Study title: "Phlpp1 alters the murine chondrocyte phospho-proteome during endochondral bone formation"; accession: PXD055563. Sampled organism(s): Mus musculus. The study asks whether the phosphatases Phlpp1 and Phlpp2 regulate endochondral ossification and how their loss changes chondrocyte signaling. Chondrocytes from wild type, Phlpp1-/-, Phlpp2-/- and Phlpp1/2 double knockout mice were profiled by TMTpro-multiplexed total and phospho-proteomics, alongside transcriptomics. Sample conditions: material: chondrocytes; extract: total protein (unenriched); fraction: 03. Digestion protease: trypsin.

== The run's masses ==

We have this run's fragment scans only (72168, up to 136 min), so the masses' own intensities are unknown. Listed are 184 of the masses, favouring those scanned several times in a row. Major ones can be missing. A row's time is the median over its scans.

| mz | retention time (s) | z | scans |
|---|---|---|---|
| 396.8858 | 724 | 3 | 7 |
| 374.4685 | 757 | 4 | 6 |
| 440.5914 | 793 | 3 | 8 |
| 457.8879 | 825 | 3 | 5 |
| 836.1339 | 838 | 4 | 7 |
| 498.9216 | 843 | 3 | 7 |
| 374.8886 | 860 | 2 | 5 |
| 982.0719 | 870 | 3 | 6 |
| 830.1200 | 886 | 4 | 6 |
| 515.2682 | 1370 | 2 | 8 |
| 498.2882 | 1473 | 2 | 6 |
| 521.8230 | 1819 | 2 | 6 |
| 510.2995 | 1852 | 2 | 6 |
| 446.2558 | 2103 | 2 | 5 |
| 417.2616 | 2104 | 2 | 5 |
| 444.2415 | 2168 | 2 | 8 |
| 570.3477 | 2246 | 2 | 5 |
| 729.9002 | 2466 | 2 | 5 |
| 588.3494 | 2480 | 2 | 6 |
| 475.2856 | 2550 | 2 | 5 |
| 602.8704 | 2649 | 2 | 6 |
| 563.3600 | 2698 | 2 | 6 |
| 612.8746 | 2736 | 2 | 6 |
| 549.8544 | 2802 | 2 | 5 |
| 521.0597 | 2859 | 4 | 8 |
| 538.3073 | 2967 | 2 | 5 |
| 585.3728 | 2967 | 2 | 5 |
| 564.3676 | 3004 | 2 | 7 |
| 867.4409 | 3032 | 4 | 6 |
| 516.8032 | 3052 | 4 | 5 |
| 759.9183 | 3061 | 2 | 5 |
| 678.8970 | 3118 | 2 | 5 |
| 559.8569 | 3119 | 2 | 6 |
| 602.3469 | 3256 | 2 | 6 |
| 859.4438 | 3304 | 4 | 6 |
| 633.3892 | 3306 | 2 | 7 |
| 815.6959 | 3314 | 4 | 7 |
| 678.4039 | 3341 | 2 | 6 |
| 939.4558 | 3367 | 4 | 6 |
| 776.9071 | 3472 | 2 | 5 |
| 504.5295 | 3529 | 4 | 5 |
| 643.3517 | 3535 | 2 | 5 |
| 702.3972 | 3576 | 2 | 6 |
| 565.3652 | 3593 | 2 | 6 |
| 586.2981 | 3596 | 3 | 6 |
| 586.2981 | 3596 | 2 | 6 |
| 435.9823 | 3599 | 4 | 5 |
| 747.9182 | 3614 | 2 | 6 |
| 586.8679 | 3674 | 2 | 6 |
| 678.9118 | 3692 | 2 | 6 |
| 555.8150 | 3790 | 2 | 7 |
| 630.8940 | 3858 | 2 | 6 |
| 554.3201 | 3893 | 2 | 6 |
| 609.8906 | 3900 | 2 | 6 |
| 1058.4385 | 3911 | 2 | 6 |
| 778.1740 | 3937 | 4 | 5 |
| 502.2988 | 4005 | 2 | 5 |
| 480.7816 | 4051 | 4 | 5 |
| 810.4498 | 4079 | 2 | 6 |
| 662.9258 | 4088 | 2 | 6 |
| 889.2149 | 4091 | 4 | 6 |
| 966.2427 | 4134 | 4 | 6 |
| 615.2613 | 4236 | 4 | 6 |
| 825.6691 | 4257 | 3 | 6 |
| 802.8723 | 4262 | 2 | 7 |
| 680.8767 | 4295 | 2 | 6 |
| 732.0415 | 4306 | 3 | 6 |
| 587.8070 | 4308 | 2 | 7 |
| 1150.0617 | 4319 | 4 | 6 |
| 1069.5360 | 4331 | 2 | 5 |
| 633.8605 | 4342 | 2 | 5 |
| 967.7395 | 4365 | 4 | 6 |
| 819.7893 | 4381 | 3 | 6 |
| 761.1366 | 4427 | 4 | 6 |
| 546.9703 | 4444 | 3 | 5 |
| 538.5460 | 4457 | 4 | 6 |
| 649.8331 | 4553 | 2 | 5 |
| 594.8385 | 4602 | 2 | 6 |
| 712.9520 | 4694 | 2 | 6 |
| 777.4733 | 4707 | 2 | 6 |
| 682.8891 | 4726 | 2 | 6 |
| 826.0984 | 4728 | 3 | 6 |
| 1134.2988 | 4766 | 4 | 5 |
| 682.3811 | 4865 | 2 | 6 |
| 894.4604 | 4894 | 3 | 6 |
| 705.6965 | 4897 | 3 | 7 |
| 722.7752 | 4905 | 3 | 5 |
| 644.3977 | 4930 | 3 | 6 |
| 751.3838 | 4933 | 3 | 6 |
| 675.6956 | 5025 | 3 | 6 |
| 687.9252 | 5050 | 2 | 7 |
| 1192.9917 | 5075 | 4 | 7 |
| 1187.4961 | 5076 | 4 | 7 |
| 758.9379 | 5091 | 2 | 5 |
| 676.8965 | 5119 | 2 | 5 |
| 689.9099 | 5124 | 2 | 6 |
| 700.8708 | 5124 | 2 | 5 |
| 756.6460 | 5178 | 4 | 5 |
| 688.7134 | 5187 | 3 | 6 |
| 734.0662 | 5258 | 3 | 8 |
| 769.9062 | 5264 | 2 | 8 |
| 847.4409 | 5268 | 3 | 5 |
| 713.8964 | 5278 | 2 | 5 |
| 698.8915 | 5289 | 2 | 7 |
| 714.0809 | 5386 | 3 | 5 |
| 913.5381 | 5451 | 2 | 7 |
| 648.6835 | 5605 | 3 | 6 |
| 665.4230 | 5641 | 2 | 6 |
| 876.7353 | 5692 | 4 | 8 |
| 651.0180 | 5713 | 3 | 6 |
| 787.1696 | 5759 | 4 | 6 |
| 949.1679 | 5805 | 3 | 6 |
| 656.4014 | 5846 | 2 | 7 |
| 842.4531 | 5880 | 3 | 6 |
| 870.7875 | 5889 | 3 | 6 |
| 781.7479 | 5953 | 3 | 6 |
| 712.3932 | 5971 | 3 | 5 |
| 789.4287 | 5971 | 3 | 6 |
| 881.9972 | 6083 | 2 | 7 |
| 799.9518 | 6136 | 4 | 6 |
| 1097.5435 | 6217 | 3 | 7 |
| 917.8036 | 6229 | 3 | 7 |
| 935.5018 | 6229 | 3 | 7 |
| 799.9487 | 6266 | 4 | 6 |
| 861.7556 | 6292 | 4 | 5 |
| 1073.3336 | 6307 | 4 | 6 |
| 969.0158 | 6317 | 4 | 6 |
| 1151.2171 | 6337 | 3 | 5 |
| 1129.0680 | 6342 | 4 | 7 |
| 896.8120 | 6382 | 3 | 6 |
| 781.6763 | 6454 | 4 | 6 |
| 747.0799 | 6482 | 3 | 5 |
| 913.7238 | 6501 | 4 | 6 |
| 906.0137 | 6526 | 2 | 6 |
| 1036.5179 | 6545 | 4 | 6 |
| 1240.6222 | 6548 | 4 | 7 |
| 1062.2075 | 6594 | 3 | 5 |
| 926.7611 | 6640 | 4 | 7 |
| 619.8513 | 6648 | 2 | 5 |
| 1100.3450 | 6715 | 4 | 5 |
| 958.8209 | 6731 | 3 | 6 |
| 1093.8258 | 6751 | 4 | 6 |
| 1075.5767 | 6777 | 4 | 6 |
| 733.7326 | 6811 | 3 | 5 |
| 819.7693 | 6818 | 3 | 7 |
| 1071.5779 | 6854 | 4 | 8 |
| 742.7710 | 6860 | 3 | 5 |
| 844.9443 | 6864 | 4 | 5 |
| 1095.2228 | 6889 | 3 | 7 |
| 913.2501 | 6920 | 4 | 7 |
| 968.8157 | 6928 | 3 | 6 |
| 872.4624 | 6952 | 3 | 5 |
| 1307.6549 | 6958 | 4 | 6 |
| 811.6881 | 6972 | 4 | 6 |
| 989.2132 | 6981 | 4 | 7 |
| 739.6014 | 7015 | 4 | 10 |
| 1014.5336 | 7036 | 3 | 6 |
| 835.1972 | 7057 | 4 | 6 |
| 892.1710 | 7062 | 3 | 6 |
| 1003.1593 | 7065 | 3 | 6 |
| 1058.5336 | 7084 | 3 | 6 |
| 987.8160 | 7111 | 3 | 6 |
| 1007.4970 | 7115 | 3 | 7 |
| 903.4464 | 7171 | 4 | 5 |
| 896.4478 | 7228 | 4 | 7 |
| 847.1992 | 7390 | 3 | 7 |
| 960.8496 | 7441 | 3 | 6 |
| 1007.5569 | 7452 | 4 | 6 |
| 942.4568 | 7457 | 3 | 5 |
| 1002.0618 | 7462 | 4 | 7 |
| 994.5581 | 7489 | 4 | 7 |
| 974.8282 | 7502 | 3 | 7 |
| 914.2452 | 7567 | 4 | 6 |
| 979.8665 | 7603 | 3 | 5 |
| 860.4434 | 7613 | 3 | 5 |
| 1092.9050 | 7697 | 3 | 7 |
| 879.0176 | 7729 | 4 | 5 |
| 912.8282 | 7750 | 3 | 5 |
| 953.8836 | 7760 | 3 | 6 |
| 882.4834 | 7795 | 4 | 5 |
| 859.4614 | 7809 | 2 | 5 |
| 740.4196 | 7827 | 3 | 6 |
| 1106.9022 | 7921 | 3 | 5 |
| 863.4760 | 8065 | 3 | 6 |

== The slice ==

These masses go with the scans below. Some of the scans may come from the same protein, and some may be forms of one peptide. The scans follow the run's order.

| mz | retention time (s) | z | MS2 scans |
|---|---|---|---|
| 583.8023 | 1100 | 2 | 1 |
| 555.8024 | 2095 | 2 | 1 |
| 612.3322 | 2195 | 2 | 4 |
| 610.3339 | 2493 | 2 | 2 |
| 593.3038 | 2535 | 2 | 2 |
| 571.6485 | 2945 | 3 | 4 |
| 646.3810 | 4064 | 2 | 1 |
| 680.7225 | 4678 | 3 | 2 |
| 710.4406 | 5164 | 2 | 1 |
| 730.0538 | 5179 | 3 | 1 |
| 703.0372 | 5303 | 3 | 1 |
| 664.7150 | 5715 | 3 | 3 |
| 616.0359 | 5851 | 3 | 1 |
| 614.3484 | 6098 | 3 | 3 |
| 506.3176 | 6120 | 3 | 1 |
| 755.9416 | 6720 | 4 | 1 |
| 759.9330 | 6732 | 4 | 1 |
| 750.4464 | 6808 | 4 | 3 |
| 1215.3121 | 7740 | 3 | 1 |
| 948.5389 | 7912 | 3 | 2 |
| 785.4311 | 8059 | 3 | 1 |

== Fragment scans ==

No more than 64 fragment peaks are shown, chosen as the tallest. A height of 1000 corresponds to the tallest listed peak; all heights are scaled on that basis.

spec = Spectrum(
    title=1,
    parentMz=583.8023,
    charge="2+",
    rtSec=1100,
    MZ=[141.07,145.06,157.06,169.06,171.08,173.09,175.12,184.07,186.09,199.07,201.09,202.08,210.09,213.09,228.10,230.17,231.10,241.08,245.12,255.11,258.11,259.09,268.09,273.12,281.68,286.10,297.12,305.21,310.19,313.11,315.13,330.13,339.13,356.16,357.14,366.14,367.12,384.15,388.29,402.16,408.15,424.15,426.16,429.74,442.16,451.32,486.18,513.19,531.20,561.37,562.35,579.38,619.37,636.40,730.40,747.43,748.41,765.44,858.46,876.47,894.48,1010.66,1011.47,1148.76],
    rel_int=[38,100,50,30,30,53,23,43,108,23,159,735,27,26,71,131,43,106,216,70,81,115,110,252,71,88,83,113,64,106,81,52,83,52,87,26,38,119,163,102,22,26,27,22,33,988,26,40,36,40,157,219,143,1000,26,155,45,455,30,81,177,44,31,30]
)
Candidate sequences:
1. SGGAEEGQK(+304.21) - 99%
Source protein: Protein RRP5 homolog (Pdcd11, Q6NS46)
Peak annotations: 145.06 b_2, 173.09 AE-CO internal, 184.07 b_3-H2O, 186.09 GQ internal, 201.09 AE internal, 202.08 b_3, 231.10 EE-CO internal, 241.08 EE-H2O internal, 245.12 a_4, 255.11 b_4-H2O, 258.11 GAE internal, 259.09 EE internal, 273.12 b_4, 297.12 EGQ-H2O internal, 305.21 tag ion, 315.13 EGQ internal, 330.13 AEE internal, 384.15 b_5-H2O, 402.16 b_5, 451.32 y_1, 513.19 b_6-H2O, 531.20 b_6, 561.37 y_2-H2O, 562.35 y_2-NH3, 579.38 y_2, 619.37 y_3-NH3, 636.40 y_3, 747.43 y_4-H2O, 748.41 y_4-NH3, 765.44 y_4, 876.47 y_5-H2O, 894.48 y_5

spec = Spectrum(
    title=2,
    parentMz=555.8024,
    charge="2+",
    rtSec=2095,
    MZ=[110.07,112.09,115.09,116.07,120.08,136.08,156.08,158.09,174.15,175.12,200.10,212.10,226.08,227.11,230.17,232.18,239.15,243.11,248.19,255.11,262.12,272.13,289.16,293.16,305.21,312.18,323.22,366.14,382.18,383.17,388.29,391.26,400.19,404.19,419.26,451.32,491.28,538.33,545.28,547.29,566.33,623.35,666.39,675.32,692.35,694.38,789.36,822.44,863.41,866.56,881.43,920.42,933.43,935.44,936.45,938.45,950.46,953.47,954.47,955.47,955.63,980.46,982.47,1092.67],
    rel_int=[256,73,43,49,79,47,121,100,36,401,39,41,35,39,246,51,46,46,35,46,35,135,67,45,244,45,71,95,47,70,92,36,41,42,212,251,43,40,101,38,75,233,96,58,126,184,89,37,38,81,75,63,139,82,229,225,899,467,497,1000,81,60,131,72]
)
Candidate sequences:
1. (+304.21)-NFGAQNR - 99%
Source protein: HEAT repeat-containing protein 1 (Heatr1, G3X9B1)
Peak annotations: 112.09 imm. R-NH3, 120.08 imm. F, 158.09 y_1-NH3, 175.12 y_1, 272.13 y_2-NH3, 289.16 y_2, 305.21 tag ion, 391.26 a_1, 400.19 y_3-NH3, 404.19 FGAQ internal, 419.26 b_1, 538.33 a_2, 545.28 y_5, 547.29 p-NH3++, 566.33 b_2, 623.35 b_3, 666.39 a_4, 675.32 y_6-NH3, 692.35 y_6, 694.38 b_4, 822.44 b_5

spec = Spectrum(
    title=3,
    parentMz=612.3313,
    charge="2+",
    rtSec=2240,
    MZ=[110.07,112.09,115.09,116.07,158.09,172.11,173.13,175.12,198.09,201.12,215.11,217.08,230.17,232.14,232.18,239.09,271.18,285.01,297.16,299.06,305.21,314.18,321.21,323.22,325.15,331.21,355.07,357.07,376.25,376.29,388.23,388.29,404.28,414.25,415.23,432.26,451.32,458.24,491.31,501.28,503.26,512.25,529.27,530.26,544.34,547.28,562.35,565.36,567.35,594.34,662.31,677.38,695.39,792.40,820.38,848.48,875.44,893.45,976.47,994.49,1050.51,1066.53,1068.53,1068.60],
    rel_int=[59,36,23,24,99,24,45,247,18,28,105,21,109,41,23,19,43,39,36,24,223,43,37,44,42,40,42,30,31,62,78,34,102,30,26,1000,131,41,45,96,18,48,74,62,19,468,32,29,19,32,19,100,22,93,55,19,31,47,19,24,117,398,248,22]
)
Candidate sequences:
1. (+304.21)-VSADN(+0.98)TVGR - 99%
Source protein: Eukaryotic translation initiation factor 3 subunit F (Eif3f, Q9DCH4)
Peak annotations: 112.09 imm. R-NH3, 158.09 y_1-NH3, 173.13 TV-CO internal, 175.12 y_1, 201.12 TV internal, 215.11 y_2-NH3, 217.08 N(+0.98)T internal, 232.14 y_2, 305.21 tag ion, 314.18 y_3-NH3, 331.21 y_3, 376.29 a_1, 404.28 b_1, 414.25 y_4-H2O, 415.23 y_4-NH3, 432.26 y_4, 491.31 b_2, 529.27 y_5-H2O, 530.26 y_5-NH3, 544.34 b_3-H2O, 547.28 y_5, 562.35 b_3, 662.31 y_6, 677.38 b_4, 792.40 b_5, 820.38 y_8, 875.44 b_6-H2O, 893.45 b_6

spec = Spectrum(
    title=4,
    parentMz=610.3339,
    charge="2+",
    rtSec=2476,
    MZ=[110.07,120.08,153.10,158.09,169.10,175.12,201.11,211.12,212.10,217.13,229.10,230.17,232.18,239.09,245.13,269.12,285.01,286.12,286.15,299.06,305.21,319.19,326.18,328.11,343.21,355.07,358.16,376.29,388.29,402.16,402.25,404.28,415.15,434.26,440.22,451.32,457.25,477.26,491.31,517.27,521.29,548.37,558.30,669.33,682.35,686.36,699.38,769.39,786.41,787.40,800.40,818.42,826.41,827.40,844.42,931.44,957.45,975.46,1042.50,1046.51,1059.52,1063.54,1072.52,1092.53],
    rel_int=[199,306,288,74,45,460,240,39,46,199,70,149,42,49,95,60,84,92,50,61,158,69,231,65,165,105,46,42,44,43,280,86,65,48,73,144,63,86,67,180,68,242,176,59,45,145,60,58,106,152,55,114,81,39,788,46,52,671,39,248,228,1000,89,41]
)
Candidate sequences:
1. (+304.21)-VSPDDVQR - 99%
Source protein: Interferon-induced, double-stranded RNA-activated protein kinase (Eif2ak2, Q03963)
Peak annotations: 158.09 y_1-NH3, 175.12 y_1, 286.15 y_2-NH3, 305.21 tag ion, 376.29 a_1, 402.25 y_3, 404.28 b_1, 491.31 b_2, 517.27 y_4, 818.42 b_5

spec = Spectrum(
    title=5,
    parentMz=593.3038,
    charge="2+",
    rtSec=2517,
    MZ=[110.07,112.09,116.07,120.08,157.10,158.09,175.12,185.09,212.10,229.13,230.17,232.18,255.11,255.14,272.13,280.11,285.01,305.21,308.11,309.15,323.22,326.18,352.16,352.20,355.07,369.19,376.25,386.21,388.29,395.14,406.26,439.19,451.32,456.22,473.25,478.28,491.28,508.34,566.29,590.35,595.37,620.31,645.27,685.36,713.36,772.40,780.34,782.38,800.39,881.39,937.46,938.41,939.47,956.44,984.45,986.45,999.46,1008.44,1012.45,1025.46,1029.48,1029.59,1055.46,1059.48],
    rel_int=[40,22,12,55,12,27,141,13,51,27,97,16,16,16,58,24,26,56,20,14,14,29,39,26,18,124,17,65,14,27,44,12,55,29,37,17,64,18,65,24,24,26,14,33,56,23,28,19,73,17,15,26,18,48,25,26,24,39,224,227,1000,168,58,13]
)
Candidate sequences:
1. (+304.21)-TC(+57.02)FSPNR - 99%
Source protein: Eukaryotic translation initiation factor 3 subunit F (Eif3f, Q9DCH4)
Peak annotations: 112.09 imm. R-NH3, 120.08 imm. F, 158.09 y_1-NH3, 175.12 y_1, 272.13 y_2-NH3, 305.21 tag ion, 369.19 y_3-NH3, 386.21 y_3, 395.14 C(+57.02)FS internal, 406.26 b_1, 456.22 y_4-NH3, 473.25 y_4, 566.29 b_2, 620.31 y_5, 685.36 a_3, 713.36 b_3, 772.40 a_4, 780.34 y_6, 782.38 b_4-H2O, 800.39 b_4

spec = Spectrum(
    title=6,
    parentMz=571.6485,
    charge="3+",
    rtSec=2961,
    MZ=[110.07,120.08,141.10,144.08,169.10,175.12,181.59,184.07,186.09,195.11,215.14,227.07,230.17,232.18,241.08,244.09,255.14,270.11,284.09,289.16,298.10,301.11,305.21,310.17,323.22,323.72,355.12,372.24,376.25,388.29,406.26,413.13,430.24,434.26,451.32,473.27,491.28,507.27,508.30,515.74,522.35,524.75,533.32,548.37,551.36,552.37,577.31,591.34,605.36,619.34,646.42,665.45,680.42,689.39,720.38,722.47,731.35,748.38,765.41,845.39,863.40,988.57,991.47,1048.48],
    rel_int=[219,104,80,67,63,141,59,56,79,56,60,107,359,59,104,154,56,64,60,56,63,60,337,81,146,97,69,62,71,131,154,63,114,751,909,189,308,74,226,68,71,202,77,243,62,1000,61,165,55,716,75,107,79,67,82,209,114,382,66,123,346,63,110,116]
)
Candidate sequences:
1. (+304.21)-EGQEDQGLTK(+304.21) - 99%
Source protein: Polypyrimidine tract-binding protein 1 (Ptbp1, P17225) (or a close relative)
Peak annotations: 186.09 GQ internal, 215.14 LT internal, 244.09 DQ internal, 301.11 DQG internal, 305.21 tag ion, 406.26 a_1, 434.26 b_1, 451.32 y_1, 473.27 b_2-H2O, 491.28 b_2, 552.37 y_2, 591.34 a_3, 619.34 b_3, 665.45 y_3, 720.38 a_4, 722.47 y_4, 731.35 b_4-NH3, 748.38 b_4, 863.40 b_5, 991.47 b_6, 1048.48 b_7

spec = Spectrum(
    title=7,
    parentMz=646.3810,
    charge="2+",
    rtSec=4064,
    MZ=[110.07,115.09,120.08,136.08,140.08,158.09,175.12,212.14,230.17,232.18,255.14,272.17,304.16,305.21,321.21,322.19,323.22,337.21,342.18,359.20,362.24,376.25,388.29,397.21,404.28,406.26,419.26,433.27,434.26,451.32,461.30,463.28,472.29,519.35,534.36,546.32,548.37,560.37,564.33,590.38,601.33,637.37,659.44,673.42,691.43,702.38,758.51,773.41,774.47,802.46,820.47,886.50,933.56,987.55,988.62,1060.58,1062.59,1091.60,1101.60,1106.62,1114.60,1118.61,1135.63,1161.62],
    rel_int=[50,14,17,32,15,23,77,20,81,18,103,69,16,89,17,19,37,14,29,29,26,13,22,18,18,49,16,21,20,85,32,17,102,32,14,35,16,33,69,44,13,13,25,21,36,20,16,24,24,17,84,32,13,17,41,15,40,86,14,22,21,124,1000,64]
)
Candidate sequences:
1. (+304.21)-TLATELSPR - 99%
Source protein: HEAT repeat-containing protein 1 (Heatr1, G3X9B1)
Peak annotations: 158.09 y_1-NH3, 175.12 y_1, 255.14 y_2-NH3, 272.17 y_2, 305.21 tag ion, 342.18 y_3-NH3, 359.20 y_3, 406.26 b_1, 472.29 y_4, 519.35 b_2, 590.38 b_3, 601.33 y_5, 637.37 p-H2O++, 673.42 b_4-H2O, 691.43 b_4, 702.38 y_6, 773.41 y_7, 802.46 b_5-H2O, 820.47 b_5, 886.50 y_8, 933.56 b_6

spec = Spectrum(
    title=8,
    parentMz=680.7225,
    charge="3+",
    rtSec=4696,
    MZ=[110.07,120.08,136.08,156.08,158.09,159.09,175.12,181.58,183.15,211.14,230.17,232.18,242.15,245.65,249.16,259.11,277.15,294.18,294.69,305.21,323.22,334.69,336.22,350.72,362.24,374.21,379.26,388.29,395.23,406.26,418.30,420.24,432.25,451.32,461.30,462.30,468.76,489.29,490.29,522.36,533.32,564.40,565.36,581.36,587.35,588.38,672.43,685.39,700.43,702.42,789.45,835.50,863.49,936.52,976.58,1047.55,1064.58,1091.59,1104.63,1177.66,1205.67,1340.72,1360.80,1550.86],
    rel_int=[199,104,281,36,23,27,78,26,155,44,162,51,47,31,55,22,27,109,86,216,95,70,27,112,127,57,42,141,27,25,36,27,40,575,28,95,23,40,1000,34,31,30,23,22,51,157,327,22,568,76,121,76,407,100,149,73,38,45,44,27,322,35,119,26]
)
Candidate sequences:
1. (+304.21)-GQPIYIQFSNHK(+304.21) - 99%
Source protein: Polypyrimidine tract-binding protein 1 (Ptbp1, P17225)
Peak annotations: 110.07 imm. H, 120.08 imm. F, 136.08 imm. Y, 183.15 PI-CO internal, 211.14 PI internal, 242.15 IQ internal, 249.16 IY-CO internal, 277.15 IY internal, 294.69 y_2++, 305.21 tag ion, 362.24 b_1, 374.21 PIY internal, 395.23 y_4++, 451.32 y_1, 462.30 a_2, 468.76 y_5++, 490.29 b_2, 587.35 b_3, 588.38 y_2, 672.43 a_4, 685.39 y_3-NH3, 700.43 b_4, 702.42 y_3, 789.45 y_4, 835.50 a_5, 863.49 b_5, 936.52 y_5, 976.58 b_6, 1047.55 y_6-NH3, 1064.58 y_6, 1104.63 b_7, 1177.66 y_7, 1340.72 y_8, 1550.86 y_10

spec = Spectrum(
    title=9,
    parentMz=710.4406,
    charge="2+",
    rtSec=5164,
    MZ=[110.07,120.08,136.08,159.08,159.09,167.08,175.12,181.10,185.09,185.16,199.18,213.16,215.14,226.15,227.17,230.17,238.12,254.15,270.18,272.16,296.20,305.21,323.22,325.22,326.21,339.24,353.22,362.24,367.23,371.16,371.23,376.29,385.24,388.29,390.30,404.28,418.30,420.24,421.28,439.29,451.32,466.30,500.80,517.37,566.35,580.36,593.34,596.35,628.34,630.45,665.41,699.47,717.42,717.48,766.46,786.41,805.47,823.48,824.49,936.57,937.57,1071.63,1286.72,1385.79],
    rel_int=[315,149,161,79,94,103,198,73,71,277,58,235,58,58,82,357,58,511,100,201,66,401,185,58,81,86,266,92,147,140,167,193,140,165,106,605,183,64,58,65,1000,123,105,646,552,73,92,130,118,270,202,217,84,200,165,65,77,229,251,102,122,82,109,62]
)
Candidate sequences:
1. VIGTLLGTVDK(+304.21) - 99%
Source protein: Eukaryotic translation initiation factor 3 subunit F (Eif3f, Q9DCH4)
Peak annotations: 185.16 a_2, 213.16 b_2, 254.15 IGT-H2O internal, 270.18 b_3, 272.16 IGT internal, 305.21 tag ion, 353.22 b_4-H2O, 371.23 b_4, 385.24 IGTL internal, 451.32 y_1, 466.30 b_5-H2O, 566.35 y_2, 665.41 y_3, 766.46 y_4, 805.47 y_5-H2O, 823.48 y_5, 936.57 y_6

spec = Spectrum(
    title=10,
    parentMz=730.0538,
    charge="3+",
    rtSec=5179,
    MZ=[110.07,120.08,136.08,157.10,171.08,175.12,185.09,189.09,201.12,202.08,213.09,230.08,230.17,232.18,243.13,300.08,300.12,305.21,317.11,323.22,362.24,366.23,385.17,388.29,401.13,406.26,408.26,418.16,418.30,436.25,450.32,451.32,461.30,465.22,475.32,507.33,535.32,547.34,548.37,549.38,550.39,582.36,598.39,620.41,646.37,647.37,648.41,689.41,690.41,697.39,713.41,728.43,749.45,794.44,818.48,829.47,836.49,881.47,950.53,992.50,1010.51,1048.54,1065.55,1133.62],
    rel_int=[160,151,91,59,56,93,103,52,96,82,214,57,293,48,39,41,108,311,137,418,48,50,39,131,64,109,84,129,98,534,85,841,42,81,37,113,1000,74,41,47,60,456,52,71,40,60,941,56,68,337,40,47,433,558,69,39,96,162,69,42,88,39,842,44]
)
Candidate sequences:
1. (+304.21)-MVITSNDIESPDMK(+304.21) - 99%
Source protein: HEAT repeat-containing protein 1 (Heatr1, G3X9B1)
Peak annotations: 157.10 SP-CO internal, 171.08 TS-H2O internal, 185.09 SP internal, 189.09 TS internal, 202.08 SN internal, 213.09 PD internal, 230.08 ND internal, 243.13 IE internal, 300.12 SPD internal, 305.21 tag ion, 317.11 SND internal, 408.26 a_1, 418.16 TSND internal, 436.25 b_1, 451.32 y_1, 507.33 a_2, 535.32 b_2, 582.36 y_2, 620.41 a_3, 648.41 b_3, 697.39 y_3, 749.45 b_4, 794.44 y_4, 818.48 b_5-H2O, 836.49 b_5, 881.47 y_5, 950.53 b_6, 992.50 y_6-H2O, 1010.51 y_6, 1048.54 b_7-NH3, 1065.55 b_7

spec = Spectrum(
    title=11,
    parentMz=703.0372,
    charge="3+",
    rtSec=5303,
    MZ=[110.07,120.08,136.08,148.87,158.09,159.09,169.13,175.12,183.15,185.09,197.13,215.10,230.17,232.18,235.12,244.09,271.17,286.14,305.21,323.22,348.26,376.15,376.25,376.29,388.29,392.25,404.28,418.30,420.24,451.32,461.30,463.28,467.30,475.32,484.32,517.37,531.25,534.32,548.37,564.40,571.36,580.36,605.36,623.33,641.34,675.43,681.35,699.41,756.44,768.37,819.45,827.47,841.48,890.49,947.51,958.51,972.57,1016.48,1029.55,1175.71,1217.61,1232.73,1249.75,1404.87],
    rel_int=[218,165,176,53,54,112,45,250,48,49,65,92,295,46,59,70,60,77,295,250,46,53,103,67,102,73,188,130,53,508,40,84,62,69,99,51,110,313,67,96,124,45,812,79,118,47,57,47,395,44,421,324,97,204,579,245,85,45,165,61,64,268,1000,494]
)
Candidate sequences:
1. (+304.21)-SAAAVDAGMAMAGQSPVLR - 99%
Source protein: Polypyrimidine tract-binding protein 1 (Ptbp1, P17225)
Peak annotations: 158.09 y_1-NH3, 169.13 PV-CO internal, 175.12 y_1, 185.09 SP internal, 197.13 PV internal, 215.10 VD internal, 244.09 DAG internal, 271.17 y_2-NH3, 286.14 AVD internal, 305.21 tag ion, 392.25 b_1, 463.28 b_2, 467.30 y_4-NH3, 484.32 y_4, 534.32 b_3, 571.36 y_5, 605.36 b_4, 699.41 y_6, 756.44 y_7, 819.45 b_6, 827.47 y_8, 890.49 b_7, 947.51 b_8, 958.51 y_9, 1029.55 y_10, 1217.61 y_12

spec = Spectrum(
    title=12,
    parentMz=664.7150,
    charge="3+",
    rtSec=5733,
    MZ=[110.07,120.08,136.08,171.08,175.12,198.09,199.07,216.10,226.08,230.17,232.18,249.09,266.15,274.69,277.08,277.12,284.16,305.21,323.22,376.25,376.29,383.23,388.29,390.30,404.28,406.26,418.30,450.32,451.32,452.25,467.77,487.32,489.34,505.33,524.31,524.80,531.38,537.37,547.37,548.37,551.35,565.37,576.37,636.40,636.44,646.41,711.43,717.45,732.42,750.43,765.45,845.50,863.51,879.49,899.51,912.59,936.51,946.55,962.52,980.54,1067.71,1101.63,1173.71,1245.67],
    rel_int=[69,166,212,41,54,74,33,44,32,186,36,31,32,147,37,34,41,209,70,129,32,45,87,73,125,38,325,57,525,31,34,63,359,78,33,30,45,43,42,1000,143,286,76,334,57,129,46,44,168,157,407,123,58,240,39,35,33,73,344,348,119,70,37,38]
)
Candidate sequences:
1. (+304.21)-AIFENTLSTYPK(+304.21) - 99%
Source protein: Protein RRP5 homolog (Pdcd11, Q6NS46)
Peak annotations: 120.08 imm. F, 136.08 imm. Y, 198.09 NT-H2O internal, 216.10 NT internal, 274.69 y_2++, 277.12 FE internal, 305.21 tag ion, 376.25 b_1, 451.32 y_1, 489.34 b_2, 548.37 y_2, 636.40 b_3, 711.43 y_3, 765.45 b_4, 879.49 b_5, 899.51 y_5, 962.52 b_6-H2O, 980.54 b_6

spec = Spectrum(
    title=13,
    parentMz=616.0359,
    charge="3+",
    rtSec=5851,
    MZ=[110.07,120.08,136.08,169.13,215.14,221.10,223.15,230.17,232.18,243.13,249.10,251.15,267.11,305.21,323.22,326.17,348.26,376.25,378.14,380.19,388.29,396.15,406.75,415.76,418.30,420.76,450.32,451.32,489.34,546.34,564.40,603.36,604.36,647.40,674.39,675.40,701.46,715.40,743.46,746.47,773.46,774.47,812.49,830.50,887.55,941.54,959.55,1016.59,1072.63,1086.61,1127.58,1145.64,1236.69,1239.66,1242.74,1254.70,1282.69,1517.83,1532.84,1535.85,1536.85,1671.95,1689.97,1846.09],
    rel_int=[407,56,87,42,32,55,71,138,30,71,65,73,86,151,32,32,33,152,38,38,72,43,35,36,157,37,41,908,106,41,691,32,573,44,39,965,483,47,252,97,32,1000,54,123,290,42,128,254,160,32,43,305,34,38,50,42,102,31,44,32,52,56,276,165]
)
Candidate sequences:
1. (+304.21)-ALDAVLEEHLK(+304.21) - 99%
Source protein: HEAT repeat-containing protein 1 (Heatr1, G3X9B1)
Peak annotations: 110.07 imm. H, 215.14 LE-CO internal, 223.15 HL-CO internal, 243.13 LE internal, 249.10 EH-H2O internal, 251.15 HL internal, 267.11 EH internal, 305.21 tag ion, 348.26 a_1, 376.25 b_1, 378.14 EEH-H2O internal, 380.19 EHL internal, 396.15 EEH internal, 406.75 y_4-H2O++, 415.76 y_4++, 451.32 y_1, 489.34 b_2, 564.40 y_2, 604.36 b_3, 647.40 a_4, 675.40 b_4, 701.46 y_3, 746.47 a_5, 774.47 b_5, 812.49 y_4-H2O, 830.50 y_4, 887.55 b_6, 941.54 y_5-H2O, 959.55 y_5, 1016.59 b_7, 1072.63 y_6, 1145.64 b_8, 1242.74 y_8, 1254.70 a_9, 1282.69 b_9, 1846.09 p

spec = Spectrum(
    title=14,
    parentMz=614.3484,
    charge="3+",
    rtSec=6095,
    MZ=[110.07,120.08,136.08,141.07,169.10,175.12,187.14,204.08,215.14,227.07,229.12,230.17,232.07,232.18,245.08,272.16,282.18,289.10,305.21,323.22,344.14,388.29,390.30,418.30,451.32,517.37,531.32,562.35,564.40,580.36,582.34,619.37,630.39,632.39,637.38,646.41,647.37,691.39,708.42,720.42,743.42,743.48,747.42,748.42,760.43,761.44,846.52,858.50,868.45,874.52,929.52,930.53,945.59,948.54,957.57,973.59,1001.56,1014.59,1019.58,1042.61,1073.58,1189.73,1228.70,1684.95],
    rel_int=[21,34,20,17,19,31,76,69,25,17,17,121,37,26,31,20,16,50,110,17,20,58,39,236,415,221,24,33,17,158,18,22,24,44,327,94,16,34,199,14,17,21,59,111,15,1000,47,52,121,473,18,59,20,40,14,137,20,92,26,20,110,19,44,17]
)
Candidate sequences:
1. (+304.21)-LVEDLVC(+57.02)AGEK(+304.21) - 99%
Source protein: HEAT repeat-containing protein 1 (Heatr1, G3X9B1)
Peak annotations: 204.08 C(+57.02)A-CO internal, 227.07 ED-H2O internal, 229.12 VE internal, 232.07 C(+57.02)A internal, 245.08 ED internal, 289.10 C(+57.02)AG internal, 305.21 tag ion, 344.14 VED internal, 390.30 a_1, 418.30 b_1, 451.32 y_1, 517.37 b_2, 562.35 y_2-H2O, 580.36 y_2, 619.37 y_3-H2O, 637.38 y_3, 646.41 b_3, 691.39 y_4-NH3, 708.42 y_4, 743.42 b_4-H2O, 761.44 b_4, 846.52 a_5, 868.45 y_5, 874.52 b_5, 945.59 a_6, 973.59 b_6

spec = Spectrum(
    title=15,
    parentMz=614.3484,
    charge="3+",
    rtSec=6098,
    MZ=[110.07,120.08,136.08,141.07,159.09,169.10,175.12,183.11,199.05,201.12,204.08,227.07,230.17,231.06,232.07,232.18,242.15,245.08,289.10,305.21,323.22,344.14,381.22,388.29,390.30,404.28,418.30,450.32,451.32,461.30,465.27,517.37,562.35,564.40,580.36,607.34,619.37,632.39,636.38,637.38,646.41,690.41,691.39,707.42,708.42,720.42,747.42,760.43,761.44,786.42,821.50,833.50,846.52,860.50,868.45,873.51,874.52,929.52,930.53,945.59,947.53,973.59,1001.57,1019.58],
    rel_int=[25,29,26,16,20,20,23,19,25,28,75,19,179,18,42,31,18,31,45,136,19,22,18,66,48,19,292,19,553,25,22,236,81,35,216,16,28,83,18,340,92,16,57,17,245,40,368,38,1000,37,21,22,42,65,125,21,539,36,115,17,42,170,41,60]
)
The same precursor as scan 14 and at about the same time. The peaks in common include scan 14's b_4, b_5, b_6, y_1, y_2, y_3, y_4 and y_5.
Candidate sequences:
1. (+304.21)-LVEDLVC(+57.02)AGEK(+304.21) - 99%
Source protein: HEAT repeat-containing protein 1 (Heatr1, G3X9B1)
Peak annotations: 204.08 C(+57.02)A-CO internal, 227.07 ED-H2O internal, 232.07 C(+57.02)A internal, 245.08 ED internal, 289.10 C(+57.02)AG internal, 305.21 tag ion, 344.14 VED internal, 390.30 a_1, 418.30 b_1, 451.32 y_1, 517.37 b_2, 562.35 y_2-H2O, 580.36 y_2, 619.37 y_3-H2O, 637.38 y_3, 646.41 b_3, 690.41 y_4-H2O, 691.39 y_4-NH3, 708.42 y_4, 761.44 b_4, 846.52 a_5, 868.45 y_5, 874.52 b_5, 945.59 a_6, 973.59 b_6
Probably mixed in: (+304.21)-LVDDLSALQEK(+304.21)/3 at m/z 613.70, with 632.39 b_3, 747.42 b_4, 821.50 y_4, 860.50 b_5, 947.53 b_6

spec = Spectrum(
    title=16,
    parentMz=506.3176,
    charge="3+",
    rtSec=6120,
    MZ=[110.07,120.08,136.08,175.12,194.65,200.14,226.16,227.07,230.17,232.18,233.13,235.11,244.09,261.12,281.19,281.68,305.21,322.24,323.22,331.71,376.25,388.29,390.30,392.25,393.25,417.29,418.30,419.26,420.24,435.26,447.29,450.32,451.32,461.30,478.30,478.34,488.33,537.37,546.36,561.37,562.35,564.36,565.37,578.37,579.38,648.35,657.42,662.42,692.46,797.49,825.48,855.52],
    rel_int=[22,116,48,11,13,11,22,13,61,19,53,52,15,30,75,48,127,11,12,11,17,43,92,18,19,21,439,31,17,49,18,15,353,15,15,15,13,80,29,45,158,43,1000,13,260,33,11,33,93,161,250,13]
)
Candidate sequences:
1. (+304.21)-LFPYIQK(+304.21) - 99%
Source protein: HEAT repeat-containing protein 1 (Heatr1, G3X9B1)
Peak annotations: 120.08 imm. F, 136.08 imm. Y, 226.16 y_1++, 233.13 PY-CO internal, 261.12 PY internal, 281.68 y_2-NH3++, 305.21 tag ion, 390.30 a_1, 418.30 b_1, 451.32 y_1, 537.37 a_2, 561.37 y_2-H2O, 562.35 y_2-NH3, 565.37 b_2, 579.38 y_2, 662.42 b_3, 692.46 y_3, 797.49 a_4, 825.48 b_4, 855.52 y_4

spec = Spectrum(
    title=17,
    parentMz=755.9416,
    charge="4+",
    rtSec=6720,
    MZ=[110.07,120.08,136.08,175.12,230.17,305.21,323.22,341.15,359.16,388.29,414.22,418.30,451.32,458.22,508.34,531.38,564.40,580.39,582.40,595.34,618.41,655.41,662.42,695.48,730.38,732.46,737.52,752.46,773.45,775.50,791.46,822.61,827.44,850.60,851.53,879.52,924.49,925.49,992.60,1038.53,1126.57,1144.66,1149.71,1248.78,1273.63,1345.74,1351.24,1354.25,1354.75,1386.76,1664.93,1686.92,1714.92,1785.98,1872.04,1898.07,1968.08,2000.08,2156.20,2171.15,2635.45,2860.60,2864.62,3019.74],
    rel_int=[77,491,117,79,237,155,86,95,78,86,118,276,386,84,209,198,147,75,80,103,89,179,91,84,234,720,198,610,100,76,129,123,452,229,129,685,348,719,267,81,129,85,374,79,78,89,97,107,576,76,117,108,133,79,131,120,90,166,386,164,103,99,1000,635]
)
Candidate sequences:
1. (+304.21)-K(+304.21)LPSDVTEGEVISLGLPFGK(+304.21) and a sodium ion in place of a proton (+21.982 Da), position not fixed by the fragments - 90%
Source protein: Polypyrimidine tract-binding protein 1 (Ptbp1, P17225)
Peak annotations: 120.08 imm. F, 305.21 tag ion, 451.32 y_1, 508.34 y_2, 655.41 y_3, 737.52 b_1, 752.46 y_4, 822.61 a_2, 850.60 b_2, 1149.71 b_5, 1248.78 b_6, 1686.92 b_10, 1785.98 b_11, 1872.04 y_15, 1968.08 b_13-H2O, 2156.20 b_15, 2171.15 y_18

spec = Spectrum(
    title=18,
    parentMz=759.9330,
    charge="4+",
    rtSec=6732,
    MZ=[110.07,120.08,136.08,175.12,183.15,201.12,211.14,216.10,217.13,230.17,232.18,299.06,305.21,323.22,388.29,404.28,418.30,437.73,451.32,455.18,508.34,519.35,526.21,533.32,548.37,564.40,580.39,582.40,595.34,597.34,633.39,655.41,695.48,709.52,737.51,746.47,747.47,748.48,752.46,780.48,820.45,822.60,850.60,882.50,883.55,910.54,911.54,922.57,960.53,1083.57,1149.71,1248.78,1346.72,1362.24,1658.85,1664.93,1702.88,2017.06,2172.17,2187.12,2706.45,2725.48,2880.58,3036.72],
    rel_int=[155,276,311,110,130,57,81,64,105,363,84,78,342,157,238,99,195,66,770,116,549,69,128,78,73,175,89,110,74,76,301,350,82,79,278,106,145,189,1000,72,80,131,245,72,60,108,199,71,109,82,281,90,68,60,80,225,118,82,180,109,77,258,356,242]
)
Relative to scan 17, this peptide measures about 15.97 Da heavier. Shared peaks include that scan's b_1, b_2, b_5, b_6, y_1, y_2, y_3 and y_4. Moved by the same mass: scan 17's b_10 to 1702.88, b_15 to 2172.17, y_18 to 2187.12.
Candidate sequences:
1. (+304.21)-K(+304.21)LPSDVTEGEVISLGLPFGK(+304.21) plus a calcium ion in place of two protons (+37.947 Da), site not determined - 90%
Source protein: Polypyrimidine tract-binding protein 1 (Ptbp1, P17225)
Peak annotations: 120.08 imm. F, 183.15 LP-CO internal, 201.12 VT internal, 211.14 LP internal, 305.21 tag ion, 451.32 y_1, 508.34 y_2, 655.41 y_3, 709.52 a_1, 737.51 b_1, 752.46 y_4, 822.60 a_2, 850.60 b_2, 922.57 y_6, 1149.71 b_5, 1248.78 b_6, 1702.88 b_10, 2172.17 b_15, 2187.12 y_18, 3036.72 p

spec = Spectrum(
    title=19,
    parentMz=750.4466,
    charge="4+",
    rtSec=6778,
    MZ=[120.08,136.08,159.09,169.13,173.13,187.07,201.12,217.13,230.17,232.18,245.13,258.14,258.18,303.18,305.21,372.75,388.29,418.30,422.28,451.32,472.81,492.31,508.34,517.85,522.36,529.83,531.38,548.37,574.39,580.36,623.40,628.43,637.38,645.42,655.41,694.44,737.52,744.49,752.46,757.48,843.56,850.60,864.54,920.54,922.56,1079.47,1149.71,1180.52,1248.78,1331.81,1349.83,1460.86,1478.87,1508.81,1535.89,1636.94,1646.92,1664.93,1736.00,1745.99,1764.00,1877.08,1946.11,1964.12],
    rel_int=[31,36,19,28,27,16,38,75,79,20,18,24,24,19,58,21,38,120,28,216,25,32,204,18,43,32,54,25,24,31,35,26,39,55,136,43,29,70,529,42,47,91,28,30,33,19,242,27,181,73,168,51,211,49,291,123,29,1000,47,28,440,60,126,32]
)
Relative to scan 17, the neutral mass is about 21.98 Da lighter. Recurring here: scan 17's b_1, b_2, b_5, b_6, y_1, y_2, y_3 and y_4. Shifted by that mass: scan 17's b_10 to 1664.93, b_11 to 1764.00.
Candidate sequences:
1. (+304.21)-K(+304.21)LPSDVTEGEVISLGLPFGK(+304.21) - 99%
Source protein: Polypyrimidine tract-binding protein 1 (Ptbp1, P17225)
Peak annotations: 120.08 imm. F, 173.13 VT-CO internal, 187.07 EG internal, 201.12 VT internal, 217.13 PF-CO internal, 245.13 PF internal, 258.14 SLG internal, 305.21 tag ion, 451.32 y_1, 508.34 y_2, 517.85 b_4++, 655.41 y_3, 737.52 b_1, 752.46 y_4, 850.60 b_2, 922.56 y_6, 1149.71 b_5, 1248.78 b_6, 1331.81 b_7-H2O, 1349.83 b_7, 1460.86 b_8-H2O, 1478.87 b_8, 1535.89 b_9, 1636.94 a_10, 1646.92 b_10-H2O, 1664.93 b_10, 1736.00 a_11, 1745.99 b_11-H2O, 1764.00 b_11, 1877.08 b_12, 1946.11 b_13-H2O, 1964.12 b_13
Probably mixed in: (+304.21)-GLVAVVTGGASGLGLATAK(+304.21)/3 at m/z 750.79, with 522.36 y_2, 574.39 b_3, 623.40 y_3, 645.42 b_4, 694.44 y_4, 744.49 b_5, 843.56 b_6, 864.54 y_6

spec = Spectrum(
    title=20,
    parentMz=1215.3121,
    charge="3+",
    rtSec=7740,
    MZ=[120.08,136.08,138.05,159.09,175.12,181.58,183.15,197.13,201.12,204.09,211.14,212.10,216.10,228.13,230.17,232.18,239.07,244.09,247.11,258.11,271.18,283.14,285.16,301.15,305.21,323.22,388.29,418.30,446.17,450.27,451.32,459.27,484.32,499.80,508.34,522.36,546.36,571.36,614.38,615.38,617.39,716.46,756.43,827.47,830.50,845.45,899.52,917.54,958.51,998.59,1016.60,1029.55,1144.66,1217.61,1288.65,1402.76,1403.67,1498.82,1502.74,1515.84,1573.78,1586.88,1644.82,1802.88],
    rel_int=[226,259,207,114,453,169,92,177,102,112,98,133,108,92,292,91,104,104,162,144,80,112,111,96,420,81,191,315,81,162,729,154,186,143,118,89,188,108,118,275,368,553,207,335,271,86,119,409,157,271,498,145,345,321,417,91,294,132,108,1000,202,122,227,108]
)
Relative to scan 11, the neutral mass is about 1536.82 Da heavier. Shared peaks include that scan's y_1, y_4, y_5, y_7, y_8, y_9, y_10 and y_12.
Candidate sequences:
1. (+304.21)-LQAVNSVQSGNLALAASAAAVDAGMAMAGQSPVLR - 99%
Source protein: Polypyrimidine tract-binding protein 1 (Ptbp1, P17225)
Peak annotations: 175.12 y_1, 197.13 PV internal, 216.10 QS internal, 228.13 VQ internal, 244.09 DAG internal, 271.18 y_2-NH3, 283.14 VNS-H2O internal, 285.16 AVN internal, 301.15 VNS internal, 305.21 tag ion, 418.30 b_1, 484.32 y_4, 546.36 b_2, 571.36 y_5, 617.39 b_3, 716.46 b_4, 756.43 y_7, 827.47 y_8, 830.50 b_5, 899.52 b_6-H2O, 917.54 b_6, 958.51 y_9, 998.59 b_7-H2O, 1016.60 b_7, 1029.55 y_10, 1144.66 b_8, 1217.61 y_12, 1288.65 y_13, 1402.76 b_11, 1403.67 y_14, 1498.82 b_12-NH3, 1502.74 y_15, 1515.84 b_12, 1573.78 y_16, 1586.88 b_13, 1644.82 y_17, 1802.88 y_19

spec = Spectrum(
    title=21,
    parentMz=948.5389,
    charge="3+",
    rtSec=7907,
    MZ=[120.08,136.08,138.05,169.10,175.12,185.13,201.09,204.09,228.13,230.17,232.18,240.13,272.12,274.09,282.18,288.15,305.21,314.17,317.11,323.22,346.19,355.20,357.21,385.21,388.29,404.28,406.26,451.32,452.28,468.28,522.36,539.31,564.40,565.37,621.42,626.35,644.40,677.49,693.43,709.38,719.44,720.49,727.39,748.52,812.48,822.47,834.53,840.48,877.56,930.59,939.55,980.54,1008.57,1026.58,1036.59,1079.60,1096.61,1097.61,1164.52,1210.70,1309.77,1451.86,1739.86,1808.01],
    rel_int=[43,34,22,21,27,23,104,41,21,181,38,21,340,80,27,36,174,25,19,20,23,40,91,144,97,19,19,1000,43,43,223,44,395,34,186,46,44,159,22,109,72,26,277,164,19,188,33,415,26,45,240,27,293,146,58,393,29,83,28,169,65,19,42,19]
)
Candidate sequences:
1. (+304.21)-YASTIVSALVAAENLSDNVVAK(+304.21) - 99%
Source protein: HEAT repeat-containing protein 1 (Heatr1, G3X9B1)
Peak annotations: 136.08 imm. Y, 185.13 AL internal, 201.09 AE internal, 228.13 NL internal, 272.12 AAE internal, 305.21 tag ion, 317.11 SDN internal, 451.32 y_1, 468.28 b_1, 522.36 y_2, 539.31 b_2, 621.42 y_3, 626.35 b_3, 709.38 b_4-H2O, 720.49 y_4, 727.39 b_4, 812.48 a_5, 822.47 b_5-H2O, 834.53 y_5, 840.48 b_5, 939.55 b_6, 1008.57 b_7-H2O, 1026.58 b_7, 1036.59 y_7, 1079.60 b_8-H2O, 1097.61 b_8, 1210.70 b_9, 1309.77 b_10, 1808.01 b_15

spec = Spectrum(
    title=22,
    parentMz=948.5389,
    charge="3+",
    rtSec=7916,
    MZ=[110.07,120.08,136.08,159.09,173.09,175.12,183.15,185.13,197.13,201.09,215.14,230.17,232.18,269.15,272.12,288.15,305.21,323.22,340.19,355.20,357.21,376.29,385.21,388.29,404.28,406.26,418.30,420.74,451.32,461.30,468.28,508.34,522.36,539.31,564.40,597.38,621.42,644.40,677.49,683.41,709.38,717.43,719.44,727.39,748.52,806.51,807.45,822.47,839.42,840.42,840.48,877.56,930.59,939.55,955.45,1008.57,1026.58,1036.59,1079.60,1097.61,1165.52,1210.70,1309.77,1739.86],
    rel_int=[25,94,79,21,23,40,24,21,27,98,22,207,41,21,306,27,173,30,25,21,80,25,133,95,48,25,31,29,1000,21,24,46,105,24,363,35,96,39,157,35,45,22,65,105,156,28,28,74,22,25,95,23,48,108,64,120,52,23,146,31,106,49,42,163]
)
The same precursor as scan 21 and at about the same time. Recurring here: that scan's b_7, b_8, b_9, b_10, y_1, y_2, y_3 and y_7.
Candidate sequences:
1. (+304.21)-YASTIVSALVAAENLSDNVVAK(+304.21) - 99%
Source protein: HEAT repeat-containing protein 1 (Heatr1, G3X9B1)
Peak annotations: 136.08 imm. Y, 173.09 AE-CO internal, 185.13 AL internal, 197.13 TI-H2O internal, 201.09 AE internal, 215.14 TI internal, 272.12 AAE internal, 305.21 tag ion, 451.32 y_1, 468.28 b_1, 522.36 y_2, 539.31 b_2, 621.42 y_3, 709.38 b_4-H2O, 727.39 b_4, 822.47 b_5-H2O, 840.48 b_5, 939.55 b_6, 1008.57 b_7-H2O, 1026.58 b_7, 1036.59 y_7, 1079.60 b_8-H2O, 1097.61 b_8, 1210.70 b_9, 1309.77 b_10

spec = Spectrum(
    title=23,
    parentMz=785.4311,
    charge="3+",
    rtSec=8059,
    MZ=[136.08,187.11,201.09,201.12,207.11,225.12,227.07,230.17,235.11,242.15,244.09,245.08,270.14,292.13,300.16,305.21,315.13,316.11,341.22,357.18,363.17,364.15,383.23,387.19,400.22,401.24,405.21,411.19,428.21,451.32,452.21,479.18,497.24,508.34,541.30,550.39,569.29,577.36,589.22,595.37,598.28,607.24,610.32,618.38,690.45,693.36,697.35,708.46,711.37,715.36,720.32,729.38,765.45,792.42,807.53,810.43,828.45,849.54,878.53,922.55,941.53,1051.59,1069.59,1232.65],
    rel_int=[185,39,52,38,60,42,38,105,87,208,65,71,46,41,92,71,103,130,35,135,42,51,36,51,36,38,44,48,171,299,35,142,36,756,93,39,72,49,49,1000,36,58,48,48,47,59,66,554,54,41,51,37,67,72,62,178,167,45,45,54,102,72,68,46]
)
Candidate sequences:
1. IQDALSTVLQYAEDVLSGK(+304.21) - 99%
Source protein: Eukaryotic translation initiation factor 3 subunit F (Eif3f, Q9DCH4)
Peak annotations: 136.08 imm. Y, 201.09 AE internal, 201.12 LS internal, 207.11 YA-CO internal, 225.12 b_2-NH3, 227.07 ED-H2O internal, 235.11 YA internal, 242.15 b_2, 244.09 QD internal, 245.08 ED internal, 292.13 QY internal, 300.16 DAL internal, 305.21 tag ion, 315.13 QDA internal, 316.11 AED internal, 341.22 VLQ internal, 357.18 b_3, 363.17 QYA internal, 364.15 YAE internal, 387.19 DALS internal, 400.22 a_4, 401.24 LSTV internal, 405.21 LQY internal, 411.19 b_4-NH3, 428.21 b_4, 451.32 y_1, 479.18 YAED internal, 508.34 y_2, 541.30 b_5, 577.36 y_3-H2O, 595.37 y_3, 610.32 b_6-H2O, 690.45 y_4-H2O, 708.46 y_4, 711.37 b_7-H2O, 729.38 b_7, 807.53 y_5, 810.43 b_8-H2O, 828.45 b_8, 922.55 y_6, 941.53 b_9, 1051.59 y_7, 1069.59 b_10, 1232.65 b_11

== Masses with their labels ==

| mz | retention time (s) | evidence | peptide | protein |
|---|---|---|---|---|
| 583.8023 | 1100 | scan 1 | SGGAEEGQK(+304.21) | Pdcd11 |
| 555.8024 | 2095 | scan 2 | (+304.21)-NFGAQNR | Heatr1 |
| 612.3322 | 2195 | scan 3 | (+304.21)-VSADN(+0.98)TVGR | Eif3f |
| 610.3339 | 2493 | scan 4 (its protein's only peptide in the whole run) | (+304.21)-VSPDDVQR | Eif2ak2 (rests on one peptide) |
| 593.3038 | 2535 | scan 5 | (+304.21)-TC(+57.02)FSPNR | Eif3f |
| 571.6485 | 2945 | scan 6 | (+304.21)-EGQEDQGLTK(+304.21) | Ptbp1 (or a close relative) |
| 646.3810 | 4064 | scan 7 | (+304.21)-TLATELSPR | Heatr1 |
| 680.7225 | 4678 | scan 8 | (+304.21)-GQPIYIQFSNHK(+304.21) | Ptbp1 |
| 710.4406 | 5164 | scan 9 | VIGTLLGTVDK(+304.21) | Eif3f |
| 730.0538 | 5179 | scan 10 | (+304.21)-MVITSNDIESPDMK(+304.21) | Heatr1 |
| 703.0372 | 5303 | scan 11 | (+304.21)-SAAAVDAGMAMAGQSPVLR | Ptbp1 |
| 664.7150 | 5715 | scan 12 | (+304.21)-AIFENTLSTYPK(+304.21) | Pdcd11 |
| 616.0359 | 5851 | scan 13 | (+304.21)-ALDAVLEEHLK(+304.21) | Heatr1 |
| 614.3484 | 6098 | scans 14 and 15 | (+304.21)-LVEDLVC(+57.02)AGEK(+304.21) | Heatr1 |
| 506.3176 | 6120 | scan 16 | (+304.21)-LFPYIQK(+304.21) | Heatr1 |
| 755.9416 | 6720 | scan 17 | (+304.21)-K(+304.21)LPSDVTEGEVISLGLPFGK(+304.21) with a sodium ion in place of a proton (+21.982 Da); the site is not settled | Ptbp1 |
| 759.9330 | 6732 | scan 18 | (+304.21)-K(+304.21)LPSDVTEGEVISLGLPFGK(+304.21) + a calcium ion in place of two protons (+37.947 Da) (site open) | Ptbp1 |
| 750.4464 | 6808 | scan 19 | (+304.21)-K(+304.21)LPSDVTEGEVISLGLPFGK(+304.21) | Ptbp1 |
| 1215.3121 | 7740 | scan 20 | (+304.21)-LQAVNSVQSGNLALAASAAAVDAGMAMAGQSPVLR | Ptbp1 |
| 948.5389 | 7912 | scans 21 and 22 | (+304.21)-YASTIVSALVAAENLSDNVVAK(+304.21) | Heatr1 |
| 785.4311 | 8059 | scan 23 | IQDALSTVLQYAEDVLSGK(+304.21) | Eif3f |

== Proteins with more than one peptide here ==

- Scans 1 and 12: 2 peptides of Protein RRP5 homolog (Pdcd11, Q6NS46). These scans cover residues 1429-1437 and 1773-1784 of its 1862 residues.
- Scans 2, 7, 10, 13, 14, 15, 16, 21 and 22: 7 peptides of HEAT repeat-containing protein 1 (Heatr1, G3X9B1). These scans cover residues 220-248, 439-449, 607-620, 683-693, 1679-1685 and 1811-1819 of its 2143 residues.
- Scans 3, 5, 9 and 23: 4 peptides of Eukaryotic translation initiation factor 3 subunit F (Eif3f, Q9DCH4). These scans cover residues 120-130, 259-265 and 283-310 of its 361 residues.
- Scans 6, 8, 11, 17, 18, 19 and 20: 5 peptides of Polypyrimidine tract-binding protein 1 (Ptbp1, P17225). These scans cover residues 64-83, 122-133, 150-184 and 443-452 of its 555 residues. 1 of the peptides could also come from a close relative.